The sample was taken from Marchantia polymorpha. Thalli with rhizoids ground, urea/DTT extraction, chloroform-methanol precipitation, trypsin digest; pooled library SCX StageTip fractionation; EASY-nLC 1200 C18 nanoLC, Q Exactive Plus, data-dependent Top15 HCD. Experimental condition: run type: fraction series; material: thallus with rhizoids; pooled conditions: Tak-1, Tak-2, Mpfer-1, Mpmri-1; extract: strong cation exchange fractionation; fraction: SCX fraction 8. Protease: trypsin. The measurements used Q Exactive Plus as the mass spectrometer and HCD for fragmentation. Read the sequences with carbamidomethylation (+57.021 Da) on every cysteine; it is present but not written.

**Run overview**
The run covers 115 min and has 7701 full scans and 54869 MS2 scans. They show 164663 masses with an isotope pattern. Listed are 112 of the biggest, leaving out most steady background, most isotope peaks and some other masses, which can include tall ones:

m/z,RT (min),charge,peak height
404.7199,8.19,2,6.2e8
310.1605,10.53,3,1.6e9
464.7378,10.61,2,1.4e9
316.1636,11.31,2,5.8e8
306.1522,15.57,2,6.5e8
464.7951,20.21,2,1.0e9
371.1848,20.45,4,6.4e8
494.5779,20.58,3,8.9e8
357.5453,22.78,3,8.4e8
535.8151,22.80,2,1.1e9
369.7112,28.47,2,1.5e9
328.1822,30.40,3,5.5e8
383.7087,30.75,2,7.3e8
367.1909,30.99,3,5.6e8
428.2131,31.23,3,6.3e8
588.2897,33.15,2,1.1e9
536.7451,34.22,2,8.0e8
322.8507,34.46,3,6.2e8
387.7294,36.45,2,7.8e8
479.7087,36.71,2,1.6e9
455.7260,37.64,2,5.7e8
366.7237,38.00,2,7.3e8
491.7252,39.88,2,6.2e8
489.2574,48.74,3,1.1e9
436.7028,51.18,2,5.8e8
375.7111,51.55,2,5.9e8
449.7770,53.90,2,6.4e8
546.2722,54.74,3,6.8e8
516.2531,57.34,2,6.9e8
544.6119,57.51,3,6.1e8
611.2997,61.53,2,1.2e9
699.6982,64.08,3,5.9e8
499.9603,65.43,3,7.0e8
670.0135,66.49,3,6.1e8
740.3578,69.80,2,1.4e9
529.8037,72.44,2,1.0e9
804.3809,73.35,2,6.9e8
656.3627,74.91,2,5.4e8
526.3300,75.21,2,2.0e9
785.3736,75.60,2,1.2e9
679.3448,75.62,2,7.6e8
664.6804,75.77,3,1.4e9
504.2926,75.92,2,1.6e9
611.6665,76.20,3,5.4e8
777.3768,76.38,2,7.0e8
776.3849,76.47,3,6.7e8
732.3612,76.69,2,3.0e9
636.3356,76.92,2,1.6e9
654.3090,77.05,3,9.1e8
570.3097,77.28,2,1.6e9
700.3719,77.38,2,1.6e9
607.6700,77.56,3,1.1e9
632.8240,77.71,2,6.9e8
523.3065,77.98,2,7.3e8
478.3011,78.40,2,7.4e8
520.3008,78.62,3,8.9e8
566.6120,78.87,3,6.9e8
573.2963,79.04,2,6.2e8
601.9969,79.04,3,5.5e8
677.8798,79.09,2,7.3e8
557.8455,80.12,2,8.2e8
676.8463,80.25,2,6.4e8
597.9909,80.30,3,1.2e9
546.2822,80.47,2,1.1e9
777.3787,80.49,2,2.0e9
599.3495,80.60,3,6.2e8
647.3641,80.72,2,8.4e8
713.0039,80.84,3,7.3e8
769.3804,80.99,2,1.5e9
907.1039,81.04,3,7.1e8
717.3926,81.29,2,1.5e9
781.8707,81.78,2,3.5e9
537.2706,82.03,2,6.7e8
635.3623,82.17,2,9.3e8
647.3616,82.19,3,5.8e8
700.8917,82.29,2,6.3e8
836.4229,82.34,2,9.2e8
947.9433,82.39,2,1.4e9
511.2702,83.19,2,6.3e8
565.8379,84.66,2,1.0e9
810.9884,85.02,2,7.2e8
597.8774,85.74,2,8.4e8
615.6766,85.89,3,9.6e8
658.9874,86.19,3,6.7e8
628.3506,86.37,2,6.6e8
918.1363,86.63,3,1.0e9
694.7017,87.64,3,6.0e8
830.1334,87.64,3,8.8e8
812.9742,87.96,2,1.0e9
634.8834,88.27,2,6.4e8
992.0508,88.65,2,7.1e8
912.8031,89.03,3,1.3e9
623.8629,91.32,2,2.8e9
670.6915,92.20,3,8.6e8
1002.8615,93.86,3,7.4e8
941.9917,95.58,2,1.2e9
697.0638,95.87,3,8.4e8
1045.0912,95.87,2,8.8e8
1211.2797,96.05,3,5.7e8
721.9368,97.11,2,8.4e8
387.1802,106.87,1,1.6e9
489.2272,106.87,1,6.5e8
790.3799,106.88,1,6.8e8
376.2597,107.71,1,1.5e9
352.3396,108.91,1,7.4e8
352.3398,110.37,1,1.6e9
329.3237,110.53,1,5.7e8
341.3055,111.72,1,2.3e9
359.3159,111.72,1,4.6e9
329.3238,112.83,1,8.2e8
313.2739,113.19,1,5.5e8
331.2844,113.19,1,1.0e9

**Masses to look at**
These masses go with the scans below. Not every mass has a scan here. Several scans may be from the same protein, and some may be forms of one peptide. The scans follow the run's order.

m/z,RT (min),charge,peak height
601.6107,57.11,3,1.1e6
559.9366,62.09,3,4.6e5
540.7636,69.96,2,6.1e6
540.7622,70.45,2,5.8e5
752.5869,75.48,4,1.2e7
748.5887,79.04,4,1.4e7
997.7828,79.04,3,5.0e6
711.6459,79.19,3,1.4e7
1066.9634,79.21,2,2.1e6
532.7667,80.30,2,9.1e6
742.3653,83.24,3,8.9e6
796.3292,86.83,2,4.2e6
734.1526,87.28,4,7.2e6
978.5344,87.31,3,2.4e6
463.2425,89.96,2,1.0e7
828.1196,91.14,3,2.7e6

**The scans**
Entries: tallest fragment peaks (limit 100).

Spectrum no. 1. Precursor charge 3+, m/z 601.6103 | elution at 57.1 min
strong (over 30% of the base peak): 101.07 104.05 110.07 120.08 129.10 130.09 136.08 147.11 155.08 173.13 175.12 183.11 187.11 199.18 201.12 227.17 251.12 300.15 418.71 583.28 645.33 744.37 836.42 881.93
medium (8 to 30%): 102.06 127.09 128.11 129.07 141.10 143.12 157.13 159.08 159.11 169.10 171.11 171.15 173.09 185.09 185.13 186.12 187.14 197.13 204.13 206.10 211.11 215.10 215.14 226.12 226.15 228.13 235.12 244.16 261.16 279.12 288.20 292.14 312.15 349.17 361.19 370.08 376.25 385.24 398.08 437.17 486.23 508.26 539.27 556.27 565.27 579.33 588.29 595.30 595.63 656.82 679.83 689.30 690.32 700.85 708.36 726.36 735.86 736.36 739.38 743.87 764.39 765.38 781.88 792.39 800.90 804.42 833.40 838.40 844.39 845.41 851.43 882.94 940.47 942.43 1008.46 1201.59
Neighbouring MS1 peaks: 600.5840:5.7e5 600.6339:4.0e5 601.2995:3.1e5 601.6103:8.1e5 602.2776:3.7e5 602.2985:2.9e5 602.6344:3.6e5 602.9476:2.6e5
Putative peptide: MFGPAYQGDPGVPHSDK (0.99)
Source protein: Uncharacterized protein (AXG93_1433s1310, A0A176WAQ4)
Matched peaks: 101.07 imm Q, 104.05 imm M, 110.07 imm H, 120.08 imm F, 129.10 y1-18, 130.09 y1-17, 136.08 imm Y, 147.11 y1, 226.12 int(GPA), 251.12 a2, 279.12 b2, 292.14 y5^2+, 349.17 y3, 361.19 y7-18^2+, 418.71 y8^2+, 437.17 int(PHSD), 486.23 y4, 565.27 y5-18, 583.28 y5, 739.38 y7, 836.42 y8, 1008.46 y10

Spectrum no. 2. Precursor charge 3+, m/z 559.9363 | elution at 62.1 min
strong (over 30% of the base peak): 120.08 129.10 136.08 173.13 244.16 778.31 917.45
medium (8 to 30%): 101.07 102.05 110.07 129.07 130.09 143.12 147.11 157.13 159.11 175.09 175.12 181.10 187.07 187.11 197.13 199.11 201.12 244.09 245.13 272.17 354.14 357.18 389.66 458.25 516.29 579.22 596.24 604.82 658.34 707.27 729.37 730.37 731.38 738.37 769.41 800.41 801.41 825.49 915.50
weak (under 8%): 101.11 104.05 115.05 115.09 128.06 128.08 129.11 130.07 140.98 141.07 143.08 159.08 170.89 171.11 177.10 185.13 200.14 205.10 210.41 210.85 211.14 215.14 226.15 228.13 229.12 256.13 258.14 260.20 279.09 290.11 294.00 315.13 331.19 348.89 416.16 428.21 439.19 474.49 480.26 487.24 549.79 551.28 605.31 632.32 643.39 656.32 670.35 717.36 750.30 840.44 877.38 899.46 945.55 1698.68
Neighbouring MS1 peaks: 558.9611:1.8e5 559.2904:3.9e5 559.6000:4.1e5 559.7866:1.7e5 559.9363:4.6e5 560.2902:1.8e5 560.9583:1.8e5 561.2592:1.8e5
Putative peptide: HDYYQAVAADVAEPK as its M+1 isotope (0.99)
Source protein: RRM domain-containing protein (Mp_6g00920, A0AAF6BM81)
Matched peaks: 101.07 imm Q, 101.11 imm K, 102.05 imm E, 110.07 imm H, 129.10 y1-18, 130.09 y1-17, 136.08 imm Y, 147.11 y1, 187.11 y3^2+, 226.15 y2-18, 244.16 y2, 290.11 b4^2+, 354.14 b5^2+, 389.66 b6^2+, 416.16 b3, 439.19 b7^2+, 549.79 y11^2+, 579.22 b4, 658.34 y6, 707.27 b5, 729.37 y7, 778.31 b6, 800.41 y8, 877.38 b7

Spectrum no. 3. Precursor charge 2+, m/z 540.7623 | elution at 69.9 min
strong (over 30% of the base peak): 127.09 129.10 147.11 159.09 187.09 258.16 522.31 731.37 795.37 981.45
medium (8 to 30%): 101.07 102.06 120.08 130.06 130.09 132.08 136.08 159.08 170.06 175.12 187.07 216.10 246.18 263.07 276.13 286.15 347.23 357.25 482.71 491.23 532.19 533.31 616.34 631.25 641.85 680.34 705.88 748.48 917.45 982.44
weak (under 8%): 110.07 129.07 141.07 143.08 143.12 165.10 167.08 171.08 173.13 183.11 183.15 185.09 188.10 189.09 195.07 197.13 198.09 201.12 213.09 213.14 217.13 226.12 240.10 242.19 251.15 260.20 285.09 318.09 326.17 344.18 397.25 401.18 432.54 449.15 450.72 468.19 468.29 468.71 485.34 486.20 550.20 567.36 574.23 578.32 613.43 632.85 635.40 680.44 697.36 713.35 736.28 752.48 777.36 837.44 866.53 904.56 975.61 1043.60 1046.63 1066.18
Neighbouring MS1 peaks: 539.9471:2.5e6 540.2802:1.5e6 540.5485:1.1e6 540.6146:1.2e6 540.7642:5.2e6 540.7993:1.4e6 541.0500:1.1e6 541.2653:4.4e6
Putative peptide: VWDM[+15.9949]WTVK (0.99)
Source protein: ATP-dependent Clp protease proteolytic subunit (AXG93_1440s1170, A0A176W3A0)
Matched peaks: 129.10 y1-18, 130.09 y1-17, 147.11 y1, 159.09 imm W, 246.18 y2, 258.16 a2, 286.15 b2, 347.23 y3, 401.18 b3, 449.15 int(WDM[+15.9949]), 482.71 y7-17^2+, 491.23 y7^2+, 533.31 y4, 550.20 int(DM[+15.9949]WT), 616.34 y5-64, 680.34 y5, 731.37 y6-64, 777.36 y6-18, 795.37 y6, 917.45 y7-64, 981.45 y7

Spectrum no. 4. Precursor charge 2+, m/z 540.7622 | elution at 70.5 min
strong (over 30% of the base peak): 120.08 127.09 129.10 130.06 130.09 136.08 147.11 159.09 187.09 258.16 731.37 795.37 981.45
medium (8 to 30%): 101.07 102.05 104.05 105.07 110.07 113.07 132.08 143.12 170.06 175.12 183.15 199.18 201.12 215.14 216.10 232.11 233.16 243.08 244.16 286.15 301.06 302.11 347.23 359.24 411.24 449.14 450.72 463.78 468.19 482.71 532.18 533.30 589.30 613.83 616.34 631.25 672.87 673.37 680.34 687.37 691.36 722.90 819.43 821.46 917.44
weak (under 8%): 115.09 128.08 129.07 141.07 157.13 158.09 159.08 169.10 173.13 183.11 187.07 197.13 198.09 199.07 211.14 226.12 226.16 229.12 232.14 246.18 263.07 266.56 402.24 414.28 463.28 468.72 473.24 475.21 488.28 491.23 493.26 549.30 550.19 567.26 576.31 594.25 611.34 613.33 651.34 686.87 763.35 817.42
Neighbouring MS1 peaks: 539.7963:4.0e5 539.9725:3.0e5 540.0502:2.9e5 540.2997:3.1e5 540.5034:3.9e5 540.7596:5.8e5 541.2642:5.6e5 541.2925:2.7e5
The same precursor as scan 3. Shared peaks include that scan's y1, y2, y3, y4, y5, y6, y7 and y7^2+.
Putative peptide: VWDM[+15.9949]WTVK (0.99)
Source protein: ATP-dependent Clp protease proteolytic subunit (AXG93_1440s1170, A0A176W3A0)
Matched peaks: 104.05 imm M, 129.10 y1-18, 130.09 y1-17, 147.11 y1, 159.09 imm W, 246.18 y2, 258.16 a2, 286.15 b2, 347.23 y3, 449.14 int(WDM[+15.9949]), 482.71 y7-17^2+, 491.23 y7^2+, 533.30 y4, 550.19 int(DM[+15.9949]WT), 616.34 y5-64, 680.34 y5, 731.37 y6-64, 795.37 y6, 917.44 y7-64, 981.45 y7

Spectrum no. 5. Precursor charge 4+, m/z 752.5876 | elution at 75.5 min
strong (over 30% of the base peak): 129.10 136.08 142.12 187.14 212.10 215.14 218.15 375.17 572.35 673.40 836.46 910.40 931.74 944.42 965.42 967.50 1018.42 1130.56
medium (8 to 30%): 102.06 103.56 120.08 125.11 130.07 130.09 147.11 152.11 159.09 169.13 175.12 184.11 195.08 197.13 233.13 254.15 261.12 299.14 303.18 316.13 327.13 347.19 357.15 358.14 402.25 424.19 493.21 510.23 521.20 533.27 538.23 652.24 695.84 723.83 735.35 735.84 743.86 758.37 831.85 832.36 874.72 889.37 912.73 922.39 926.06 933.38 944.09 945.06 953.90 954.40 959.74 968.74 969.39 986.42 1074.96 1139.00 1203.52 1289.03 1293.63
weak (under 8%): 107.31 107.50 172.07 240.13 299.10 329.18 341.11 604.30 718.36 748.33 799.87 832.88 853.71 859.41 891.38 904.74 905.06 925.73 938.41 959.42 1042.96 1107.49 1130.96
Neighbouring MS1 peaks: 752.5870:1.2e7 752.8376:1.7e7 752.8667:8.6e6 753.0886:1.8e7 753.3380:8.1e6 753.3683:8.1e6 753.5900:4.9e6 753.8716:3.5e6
Putative peptide: LTGNSEEKIEEDTDRDYFM[+15.9949]NAWEAK (0.99)
Source protein: ATP-dependent Clp protease proteolytic subunit (AXG93_1440s1170, A0A176W3A0)
Matched peaks: 102.06 imm E, 120.08 imm F, 129.10 y1-18, 130.09 y1-17, 136.08 imm Y, 147.11 y1, 159.09 imm W, 187.14 a2, 197.13 b2-18, 215.14 b2, 218.15 y2, 254.15 b3-18, 329.18 y3-18, 347.19 y3, 424.19 y7-18^2+, 533.27 y4, 604.30 y5, 718.36 y6, 723.83 b13^2+, 748.33 prec-17^4+, 799.87 y13-64^2+, 831.85 y13^2+, 832.36 y13^2+ 13C, 859.41 b8, 874.72 y21^3+, 889.37 y14^2+, 912.73 y22^3+, 931.74 y23^3+, 953.90 y15^2+, 954.40 b24^3+, 965.42 y24^3+, 986.42 y16-64^2+, 1018.42 y16^2+, 1042.96 y17-64^2+, 1074.96 y17^2+, 1139.00 y18^2+, 1203.52 y19^2+

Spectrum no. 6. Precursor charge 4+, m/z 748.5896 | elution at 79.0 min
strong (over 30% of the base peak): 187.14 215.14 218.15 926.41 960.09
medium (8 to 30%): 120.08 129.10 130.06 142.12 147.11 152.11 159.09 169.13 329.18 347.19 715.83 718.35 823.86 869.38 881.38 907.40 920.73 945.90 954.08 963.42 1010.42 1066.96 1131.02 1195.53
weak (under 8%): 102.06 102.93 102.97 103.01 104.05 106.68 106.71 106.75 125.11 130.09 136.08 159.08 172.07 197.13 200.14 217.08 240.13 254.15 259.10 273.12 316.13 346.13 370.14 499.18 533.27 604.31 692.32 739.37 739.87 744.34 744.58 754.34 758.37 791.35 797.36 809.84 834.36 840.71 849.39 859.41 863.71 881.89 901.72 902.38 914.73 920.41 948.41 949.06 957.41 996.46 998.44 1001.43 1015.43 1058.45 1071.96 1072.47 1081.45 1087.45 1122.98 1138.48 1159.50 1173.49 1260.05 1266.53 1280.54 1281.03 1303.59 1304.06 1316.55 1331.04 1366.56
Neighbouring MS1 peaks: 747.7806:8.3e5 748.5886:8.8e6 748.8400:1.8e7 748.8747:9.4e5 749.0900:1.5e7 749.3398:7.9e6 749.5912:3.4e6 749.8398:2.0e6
Compared with scan 5, the neutral mass is about 15.99 Da lighter. Recurring here: that scan's b2, b8, y1, y2, y3, y4, y5 and y6. Moved by the same mass, divided by the ion's charge: that scan's y13^2+ to 823.86, y14^2+ to 881.38, y15^2+ to 945.90, y16^2+ to 1010.42, y17^2+ to 1066.96.
Putative peptide: LTGNSEEKIEEDTDRDYFMNAWEAK (0.99)
Source protein: ATP-dependent Clp protease proteolytic subunit (AXG93_1440s1170, A0A176W3A0)
Matched peaks: 102.06 imm E, 104.05 imm M, 120.08 imm F, 129.10 y1-18, 130.09 y1-17, 136.08 imm Y, 147.11 y1, 159.08 int(TG), 159.09 imm W, 172.07 int(GN), 187.14 a2, 197.13 b2-18, 200.14 y2-18, 215.14 b2, 217.08 int(SE), 218.15 y2, 254.15 b3-18, 259.10 int(GNS), 273.12 int(TGN), 316.13 int(WE), 329.18 y3-18, 346.13 int(SEE), 347.19 y3, 533.27 y4, 604.31 y5, 715.83 y11^2+, 718.35 y6, 744.34 prec-17^4+, 744.58 prec-17^4+ 13C, 754.34 y18^3+, 797.36 y19^3+, 823.86 y13^2+, 849.39 y7, 859.41 b8, 869.38 y21^3+, 881.38 y14^2+, 907.40 y22^3+, 926.41 y23^3+, 945.90 y15^2+, 960.09 y24^3+, 996.46 y8, 998.44 b17^2+, 1010.42 y16^2+, 1058.45 y17-17^2+, 1066.96 y17^2+, 1071.96 b18^2+, 1072.47 b18^2+ 13C, 1131.02 y18^2+, 1195.53 y19^2+, 1260.05 y20^2+

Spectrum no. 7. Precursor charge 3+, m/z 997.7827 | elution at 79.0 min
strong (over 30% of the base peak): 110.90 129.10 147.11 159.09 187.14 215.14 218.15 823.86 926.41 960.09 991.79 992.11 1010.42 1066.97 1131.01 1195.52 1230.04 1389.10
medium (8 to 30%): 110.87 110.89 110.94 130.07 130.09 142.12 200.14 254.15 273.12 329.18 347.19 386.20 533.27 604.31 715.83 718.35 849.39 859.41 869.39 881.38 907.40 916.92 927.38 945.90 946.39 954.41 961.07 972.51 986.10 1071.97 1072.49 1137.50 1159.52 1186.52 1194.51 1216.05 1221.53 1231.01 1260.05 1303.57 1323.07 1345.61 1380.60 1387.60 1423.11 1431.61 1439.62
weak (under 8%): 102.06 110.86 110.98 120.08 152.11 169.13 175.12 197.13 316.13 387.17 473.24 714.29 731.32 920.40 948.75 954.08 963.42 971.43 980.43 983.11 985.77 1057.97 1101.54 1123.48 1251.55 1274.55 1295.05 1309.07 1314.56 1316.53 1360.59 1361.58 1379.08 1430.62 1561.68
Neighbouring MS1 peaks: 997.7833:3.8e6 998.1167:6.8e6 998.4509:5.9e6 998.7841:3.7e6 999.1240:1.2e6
Same neutral mass as scan 6, in a different charge state and at about the same time. Shared peaks include that scan's y15^2+, y16^2+, y17^2+, y18^2+, y19^2+, y20^2+, y23^3+ and y24^3+.
Putative peptide: LTGNSEEKIEEDTDRDYFMNAWEAK (0.99)
Source protein: ATP-dependent Clp protease proteolytic subunit (AXG93_1440s1170, A0A176W3A0)
Matched peaks: 102.06 imm E, 120.08 imm F, 129.10 y1-18, 130.09 y1-17, 147.11 y1, 159.09 imm W, 187.14 a2, 197.13 b2-18, 200.14 y2-18, 215.14 b2, 218.15 y2, 254.15 b3-18, 273.12 int(TGN), 316.13 int(WE), 329.18 y3-18, 347.19 y3, 386.20 b4, 387.17 int(AWE), 473.24 b5, 533.27 y4, 604.31 y5, 714.29 b7-17, 715.83 y11^2+, 718.35 y6, 731.32 b7, 823.86 y13^2+, 849.39 y7, 859.41 b8, 881.38 y14^2+, 916.92 b16^2+, 926.41 y23^3+, 945.90 y15^2+, 960.09 y24^3+, 972.51 b9, 991.79 prec-18^3+, 992.11 prec-17^3+, 1010.42 y16^2+, 1057.97 y17-18^2+, 1066.97 y17^2+, 1071.97 b18^2+, 1101.54 b10, 1131.01 y18^2+, 1137.50 b19^2+, 1159.52 y9, 1186.52 y19-18^2+, 1194.51 b20^2+, 1195.52 y19^2+, 1221.53 b21-17^2+, 1230.04 b21^2+, 1251.55 y20-17^2+, 1260.05 y20^2+, 1274.55 y10, 1295.05 y21-17^2+, 1303.57 y21^2+, 1314.56 b22-17^2+, 1323.07 b22^2+, 1345.61 b12, 1360.59 y22^2+, 1379.08 b23-17^2+, 1380.60 y23-17^2+, 1387.60 b23^2+, 1389.10 y23^2+, 1423.11 b24^2+, 1430.62 y24-18^2+, 1439.62 y24^2+, 1561.68 b14

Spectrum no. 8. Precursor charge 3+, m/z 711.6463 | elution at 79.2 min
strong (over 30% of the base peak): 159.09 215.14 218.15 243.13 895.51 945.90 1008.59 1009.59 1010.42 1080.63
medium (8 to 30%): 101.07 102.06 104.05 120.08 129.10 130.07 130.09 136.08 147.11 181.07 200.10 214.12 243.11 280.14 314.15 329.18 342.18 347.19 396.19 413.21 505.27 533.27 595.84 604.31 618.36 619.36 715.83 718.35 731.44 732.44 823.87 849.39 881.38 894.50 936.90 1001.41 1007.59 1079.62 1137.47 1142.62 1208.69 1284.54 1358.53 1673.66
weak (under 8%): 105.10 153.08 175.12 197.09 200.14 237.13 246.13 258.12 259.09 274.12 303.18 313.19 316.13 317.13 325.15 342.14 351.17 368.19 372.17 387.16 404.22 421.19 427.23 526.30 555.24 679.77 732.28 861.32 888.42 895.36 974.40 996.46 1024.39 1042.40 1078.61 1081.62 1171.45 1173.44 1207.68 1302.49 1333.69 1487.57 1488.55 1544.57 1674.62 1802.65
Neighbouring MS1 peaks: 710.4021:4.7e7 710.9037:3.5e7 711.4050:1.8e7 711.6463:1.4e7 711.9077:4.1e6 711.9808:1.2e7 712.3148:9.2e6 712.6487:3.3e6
Against scan 7, the neutral mass is about 858.41 Da lighter. Recurring here: scan 7's y5, y6, y7, y11^2+, y13^2+, y14^2+, y15^2+ and y16^2+. Shifted by that mass: that scan's b10 to 243.13 (b2 here).
Putative peptide: IEEDTDRDYFMNAWEAK (0.99)
Source protein: ATP-dependent Clp protease proteolytic subunit (AXG93_1440s1170, A0A176W3A0)
Matched peaks: 102.06 imm E, 104.05 imm M, 120.08 imm F, 129.10 y1-18, 130.09 y1-17, 136.08 imm Y, 147.11 y1, 159.09 imm W, 200.14 y2-18, 215.14 a2, 218.15 y2, 243.13 b2, 258.12 int(AW), 259.09 int(EE), 316.13 int(WE), 317.13 int(MNA), 329.18 y3-18, 347.19 y3, 351.17 y6-17^2+, 372.17 b3, 387.16 int(DRD), 421.19 b7-18^2+, 533.27 y4, 604.31 y5, 715.83 y11^2+, 718.35 y6, 823.87 y13^2+, 849.39 y7, 881.38 y14^2+, 936.90 y15-18^2+, 945.90 y15^2+, 974.40 b8, 996.46 y8, 1001.41 y16-18^2+, 1010.42 y16^2+, 1137.47 b9, 1284.54 b10
Another precursor seems to contribute: VNQAIYLLTTGAR [z=2] - 175.12 y1, 214.12 b2, 303.18 y3, 342.18 b3, 404.22 y4, 413.21 b4, 505.27 y5, 526.30 b5, 618.36 y6, 731.44 y7, 894.50 y8, 1007.59 y9

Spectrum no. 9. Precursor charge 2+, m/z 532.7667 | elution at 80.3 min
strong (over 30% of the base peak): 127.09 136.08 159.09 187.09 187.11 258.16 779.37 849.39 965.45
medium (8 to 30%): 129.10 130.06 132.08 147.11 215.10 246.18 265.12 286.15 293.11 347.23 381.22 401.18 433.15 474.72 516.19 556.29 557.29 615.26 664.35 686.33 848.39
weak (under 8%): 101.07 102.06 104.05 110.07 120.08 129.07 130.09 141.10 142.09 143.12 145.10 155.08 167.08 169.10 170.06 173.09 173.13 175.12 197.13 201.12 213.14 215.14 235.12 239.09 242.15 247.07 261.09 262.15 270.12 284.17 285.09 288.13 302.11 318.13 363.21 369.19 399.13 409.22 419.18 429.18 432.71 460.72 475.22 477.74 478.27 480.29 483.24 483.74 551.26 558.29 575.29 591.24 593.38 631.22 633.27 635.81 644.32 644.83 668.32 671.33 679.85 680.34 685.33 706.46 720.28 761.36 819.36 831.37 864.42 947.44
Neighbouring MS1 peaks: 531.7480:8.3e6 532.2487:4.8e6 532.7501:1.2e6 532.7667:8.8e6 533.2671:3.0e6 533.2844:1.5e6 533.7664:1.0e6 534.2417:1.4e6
Compared with scan 4, this peptide measures about 15.99 Da lighter. Shared peaks include that scan's b2, y1, y2 and y3. Shifted by that mass: that scan's y5 to 664.35, y6 to 779.37, y7 to 965.45.
Putative peptide: VWDMWTVK (0.99)
Source protein: ATP-dependent Clp protease proteolytic subunit (AXG93_1440s1170, A0A176W3A0)
Matched peaks: 104.05 imm M, 129.10 y1-18, 130.09 y1-17, 147.11 y1, 159.09 imm W, 246.18 y2, 258.16 a2, 286.15 b2, 347.23 y3, 401.18 b3, 419.18 int(MWT), 433.15 int(WDM), 474.72 y7-17^2+, 664.35 y5, 761.36 y6-18, 779.37 y6, 947.44 y7-18, 965.45 y7
Another precursor seems to contribute: DVYEFFSR [z=2] - 175.12 y1, 215.10 b2, 262.15 y2, 409.22 y3, 556.29 y4, 685.33 y5, 848.39 y6

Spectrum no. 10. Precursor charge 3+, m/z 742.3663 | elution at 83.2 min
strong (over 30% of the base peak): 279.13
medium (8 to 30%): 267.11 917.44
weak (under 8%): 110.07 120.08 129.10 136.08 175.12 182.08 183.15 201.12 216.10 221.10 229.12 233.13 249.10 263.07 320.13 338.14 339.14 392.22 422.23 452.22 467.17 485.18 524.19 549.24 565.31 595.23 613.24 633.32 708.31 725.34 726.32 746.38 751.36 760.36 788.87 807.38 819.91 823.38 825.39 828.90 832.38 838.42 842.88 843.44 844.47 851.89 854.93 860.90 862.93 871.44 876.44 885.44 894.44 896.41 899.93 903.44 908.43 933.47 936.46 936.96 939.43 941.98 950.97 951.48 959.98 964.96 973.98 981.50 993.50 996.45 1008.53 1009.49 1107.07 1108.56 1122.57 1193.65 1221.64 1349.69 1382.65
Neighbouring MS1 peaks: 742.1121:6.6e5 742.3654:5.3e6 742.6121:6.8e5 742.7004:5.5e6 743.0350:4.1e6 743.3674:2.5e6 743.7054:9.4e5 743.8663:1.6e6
Putative peptide: unidentified

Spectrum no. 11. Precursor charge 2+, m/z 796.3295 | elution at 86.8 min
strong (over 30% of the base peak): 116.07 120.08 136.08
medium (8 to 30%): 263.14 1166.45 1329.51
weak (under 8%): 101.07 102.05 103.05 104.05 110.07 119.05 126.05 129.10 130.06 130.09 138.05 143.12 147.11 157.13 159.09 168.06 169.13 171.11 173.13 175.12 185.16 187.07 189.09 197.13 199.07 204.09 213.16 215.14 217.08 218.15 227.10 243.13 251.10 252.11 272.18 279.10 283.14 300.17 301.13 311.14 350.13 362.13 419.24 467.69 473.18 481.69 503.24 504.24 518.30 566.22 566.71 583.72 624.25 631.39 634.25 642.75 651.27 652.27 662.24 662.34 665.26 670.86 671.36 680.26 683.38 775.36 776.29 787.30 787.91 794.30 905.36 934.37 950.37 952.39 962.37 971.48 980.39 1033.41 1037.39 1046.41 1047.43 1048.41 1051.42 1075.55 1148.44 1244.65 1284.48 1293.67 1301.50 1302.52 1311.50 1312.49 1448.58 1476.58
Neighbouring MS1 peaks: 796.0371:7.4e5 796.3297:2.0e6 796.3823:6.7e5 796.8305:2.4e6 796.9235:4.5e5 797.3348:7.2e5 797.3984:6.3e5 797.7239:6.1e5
Putative peptide: ESYYHNWADYFP (0.99)
Source protein: Uncharacterized protein (AXG93_1433s1310, A0A176WAQ4)
Matched peaks: 102.05 a1, 110.07 imm H, 116.07 y1, 120.08 imm F, 136.08 imm Y, 159.09 imm W, 187.07 int(AD), 189.09 a2, 199.07 b2-18, 217.08 b2, 251.10 int(SY), 252.11 int(HN), 263.14 y2, 279.10 int(DY), 283.14 int(YF-28), 301.13 int(YH), 311.14 int(YF), 350.13 int(ADY), 362.13 b3-18, 481.69 b7-18^2+, 583.72 b9^2+, 652.27 a5, 665.26 b10^2+, 680.26 b5, 794.30 b6, 952.39 a7, 962.37 b7-18, 980.39 b7, 1033.41 b8-18, 1051.42 b8, 1148.44 b9-18, 1166.45 b9, 1311.50 b10-18, 1312.49 b10-17, 1329.51 b10, 1448.58 a11, 1476.58 b11

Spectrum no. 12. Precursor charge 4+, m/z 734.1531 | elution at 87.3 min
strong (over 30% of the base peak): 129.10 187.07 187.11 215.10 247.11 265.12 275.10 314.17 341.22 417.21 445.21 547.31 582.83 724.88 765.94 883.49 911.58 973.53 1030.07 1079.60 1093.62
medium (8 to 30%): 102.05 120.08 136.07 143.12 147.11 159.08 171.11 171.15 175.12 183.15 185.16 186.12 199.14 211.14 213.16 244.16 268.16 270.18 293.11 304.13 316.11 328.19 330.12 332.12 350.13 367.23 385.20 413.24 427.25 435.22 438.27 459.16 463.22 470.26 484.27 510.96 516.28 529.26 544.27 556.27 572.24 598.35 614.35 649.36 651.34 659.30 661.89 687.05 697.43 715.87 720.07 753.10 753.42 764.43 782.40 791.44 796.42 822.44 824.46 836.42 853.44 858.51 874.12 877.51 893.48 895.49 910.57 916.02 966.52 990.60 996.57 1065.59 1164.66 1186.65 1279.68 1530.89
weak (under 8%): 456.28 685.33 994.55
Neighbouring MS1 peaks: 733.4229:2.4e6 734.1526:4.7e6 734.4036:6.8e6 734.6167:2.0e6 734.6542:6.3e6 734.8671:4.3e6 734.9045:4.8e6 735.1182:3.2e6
Putative peptide: EYGLVDVVIDDGKPGLVAPLGEVKEPPK (0.99)
Source protein: ATP-dependent Clp protease proteolytic subunit (AXG93_1440s1170, A0A176W3A0)
Matched peaks: 102.05 a1, 129.10 y1-18, 136.07 imm Y, 147.11 y1, 159.08 int(GE-28), 171.11 y3^2+, 171.15 int(VV-28), 183.15 int(PL-28), 185.16 int(LV-28), 186.12 int(GK), 187.07 int(GE), 187.11 int(VD-28), 199.14 int(VV), 211.14 int(PL), 213.16 int(LV), 215.10 int(VD), 244.16 y2, 265.12 a2, 268.16 int(PGL), 270.18 int(GLV), 275.10 b2-18, 293.11 b2, 314.17 int(VDV), 328.19 int(LVD), 332.12 b3-18, 341.22 y3, 350.13 b3, 367.23 int(PGLV), 385.20 int(GLVD), 413.24 int(VDVV), 427.25 int(LVDV), 435.22 a4, 438.27 int(PGLVA), 445.21 b4-18, 463.22 b4, 470.26 y4, 510.96 y15^3+, 544.27 b5-18, 547.31 y10^2+, 582.83 y11^2+, 598.35 y5, 649.36 y19^3+, 659.30 b6-18, 687.05 y20^3+, 697.43 y6, 720.07 y21^3+, 753.10 y22^3+, 765.94 y15^2+, 791.44 y23^3+, 824.46 y24^3+, 858.51 y17^2+, 883.49 y8, 916.02 y18^2+, 973.53 y19^2+, 996.57 y9, 1030.07 y20^2+, 1079.60 y21^2+, 1093.62 y10, 1164.66 y11, 1186.65 y23^2+, 1530.89 y15

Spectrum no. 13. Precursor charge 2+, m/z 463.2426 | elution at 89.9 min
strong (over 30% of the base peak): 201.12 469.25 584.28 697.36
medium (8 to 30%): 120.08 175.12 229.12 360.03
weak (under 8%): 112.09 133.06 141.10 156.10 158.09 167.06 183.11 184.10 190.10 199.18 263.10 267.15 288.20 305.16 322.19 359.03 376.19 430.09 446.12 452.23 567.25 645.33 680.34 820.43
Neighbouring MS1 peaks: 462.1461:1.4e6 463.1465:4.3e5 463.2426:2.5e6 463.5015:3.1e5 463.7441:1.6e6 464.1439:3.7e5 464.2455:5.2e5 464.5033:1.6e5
Putative peptide: DIIDFFR (0.99)
Source protein: RRM domain-containing protein (Mp_6g00920, A0AAF6BM81)
Matched peaks: 112.09 imm R-17, 120.08 imm F, 158.09 y1-17, 175.12 y1, 201.12 a2, 229.12 b2, 263.10 int(DF), 305.16 y2-17, 322.19 y2, 376.19 int(IDF), 452.23 y3-17, 469.25 y3, 567.25 y4-17, 584.28 y4, 680.34 y5-17, 697.36 y5

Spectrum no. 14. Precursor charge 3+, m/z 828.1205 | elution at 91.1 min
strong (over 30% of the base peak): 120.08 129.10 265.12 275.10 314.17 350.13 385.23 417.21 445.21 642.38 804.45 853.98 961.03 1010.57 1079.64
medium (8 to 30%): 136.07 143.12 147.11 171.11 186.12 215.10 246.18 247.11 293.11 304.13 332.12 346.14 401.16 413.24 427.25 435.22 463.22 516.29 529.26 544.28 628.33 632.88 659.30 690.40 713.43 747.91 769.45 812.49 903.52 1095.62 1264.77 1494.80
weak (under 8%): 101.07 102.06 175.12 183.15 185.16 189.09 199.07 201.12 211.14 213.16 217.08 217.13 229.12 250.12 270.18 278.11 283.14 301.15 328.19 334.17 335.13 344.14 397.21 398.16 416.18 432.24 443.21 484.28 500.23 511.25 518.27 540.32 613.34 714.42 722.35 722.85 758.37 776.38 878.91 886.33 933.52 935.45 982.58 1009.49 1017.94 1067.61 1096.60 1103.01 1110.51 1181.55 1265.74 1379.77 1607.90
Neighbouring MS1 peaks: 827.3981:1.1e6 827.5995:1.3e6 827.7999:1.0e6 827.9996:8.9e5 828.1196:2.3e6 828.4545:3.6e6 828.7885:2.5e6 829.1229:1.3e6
Against scan 12, the neutral mass is about 451.24 Da lighter. Shared peaks include that scan's b2, b3, b4 and y1. Moved by the same mass, divided by the ion's charge: scan 12's y6 to 246.18 (y2 here), y8 to 432.24 (y4 here), y10 to 642.38 (y6 here), y15 to 1079.64 (y11 here), y15^2+ to 540.32 (y11^2+ here).
Putative peptide: EYGLVDVVIDDGKPGLVAPLGEVK (0.99)
Source protein: ATP-dependent Clp protease proteolytic subunit (AXG93_1440s1170, A0A176W3A0)
Matched peaks: 102.06 a1, 129.10 y1-18, 136.07 imm Y, 143.12 int(GL-28), 147.11 y1, 171.11 int(GL), 183.15 int(PL-28), 185.16 int(LV-28), 186.12 int(GK), 201.12 int(ID-28), 211.14 int(PL), 213.16 int(LV), 215.10 int(VD), 229.12 int(ID), 246.18 y2, 265.12 a2, 270.18 int(GLV), 275.10 b2-18, 293.11 b2, 301.15 int(DGK), 314.17 int(VDV), 328.19 int(LVD), 332.12 b3-18, 334.17 int(YGL), 344.14 int(IDD), 350.13 b3, 397.21 int(PLGE), 401.16 int(IDDG), 413.24 int(VDVV), 416.18 int(DDGK), 427.25 int(LVDV), 432.24 y4, 435.22 a4, 443.21 int(VIDD), 445.21 b4-18, 463.22 b4, 540.32 y11^2+, 544.28 b5-18, 632.88 y13^2+, 642.38 y6, 659.30 b6-18, 690.40 y14^2+, 747.91 y15^2+, 758.37 b7-18, 776.38 b7, 804.45 y16^2+, 812.49 y8, 853.98 y17^2+, 903.52 y18^2+, 961.03 y19^2+, 982.58 y10, 1010.57 y20^2+, 1079.64 y11, 1095.62 y22^2+, 1494.80 y15, 1607.90 y16

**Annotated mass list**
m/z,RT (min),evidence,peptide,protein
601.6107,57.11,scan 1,MFGPAYQGDPGVPHSDK,Uncharacterized protein (A0A176WAQ4)
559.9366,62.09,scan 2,HDYYQAVAADVAEPK as its M+1 isotope,RRM domain-containing protein (A0AAF6BM81)
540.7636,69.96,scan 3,VWDM[+15.9949]WTVK,ATP-dependent Clp protease proteolytic subunit (A0A176W3A0)
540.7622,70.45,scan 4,VWDM[+15.9949]WTVK,ATP-dependent Clp protease proteolytic subunit (A0A176W3A0)
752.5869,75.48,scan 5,LTGNSEEKIEEDTDRDYFM[+15.9949]NAWEAK,ATP-dependent Clp protease proteolytic subunit (A0A176W3A0)
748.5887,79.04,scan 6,LTGNSEEKIEEDTDRDYFMNAWEAK,ATP-dependent Clp protease proteolytic subunit (A0A176W3A0)
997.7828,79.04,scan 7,LTGNSEEKIEEDTDRDYFMNAWEAK,ATP-dependent Clp protease proteolytic subunit (A0A176W3A0)
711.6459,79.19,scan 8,IEEDTDRDYFMNAWEAK,ATP-dependent Clp protease proteolytic subunit (A0A176W3A0)
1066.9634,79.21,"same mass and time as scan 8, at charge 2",IEEDTDRDYFMNAWEAK,ATP-dependent Clp protease proteolytic subunit (A0A176W3A0)
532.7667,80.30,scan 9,VWDMWTVK,ATP-dependent Clp protease proteolytic subunit (A0A176W3A0)
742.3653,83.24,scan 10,unlabelled,-
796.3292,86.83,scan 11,ESYYHNWADYFP,Uncharacterized protein (A0A176WAQ4)
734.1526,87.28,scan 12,EYGLVDVVIDDGKPGLVAPLGEVKEPPK,ATP-dependent Clp protease proteolytic subunit (A0A176W3A0)
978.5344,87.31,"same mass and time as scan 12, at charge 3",EYGLVDVVIDDGKPGLVAPLGEVKEPPK,ATP-dependent Clp protease proteolytic subunit (A0A176W3A0)
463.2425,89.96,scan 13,DIIDFFR,RRM domain-containing protein (A0AAF6BM81)
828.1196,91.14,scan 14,EYGLVDVVIDDGKPGLVAPLGEVK,ATP-dependent Clp protease proteolytic subunit (A0A176W3A0)

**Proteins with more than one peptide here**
- Scans 1 and 11: 2 peptides of Uncharacterized protein (AXG93_1433s1310, A0A176WAQ4). These scans cover residues 4-20 and 89-100 of its 100 residues.
- Scans 2 and 13: 2 peptides of RRM domain-containing protein (Mp_6g00920, A0AAF6BM81). These scans cover residues 152-166 and 205-211 of its 278 residues.
- Scans 3, 4, 5, 6, 7, 8, 9, 12 and 14: 5 peptides of ATP-dependent Clp protease proteolytic subunit (AXG93_1440s1170, A0A176W3A0). These scans cover residues 238-290 and 293-300 of its 328 residues.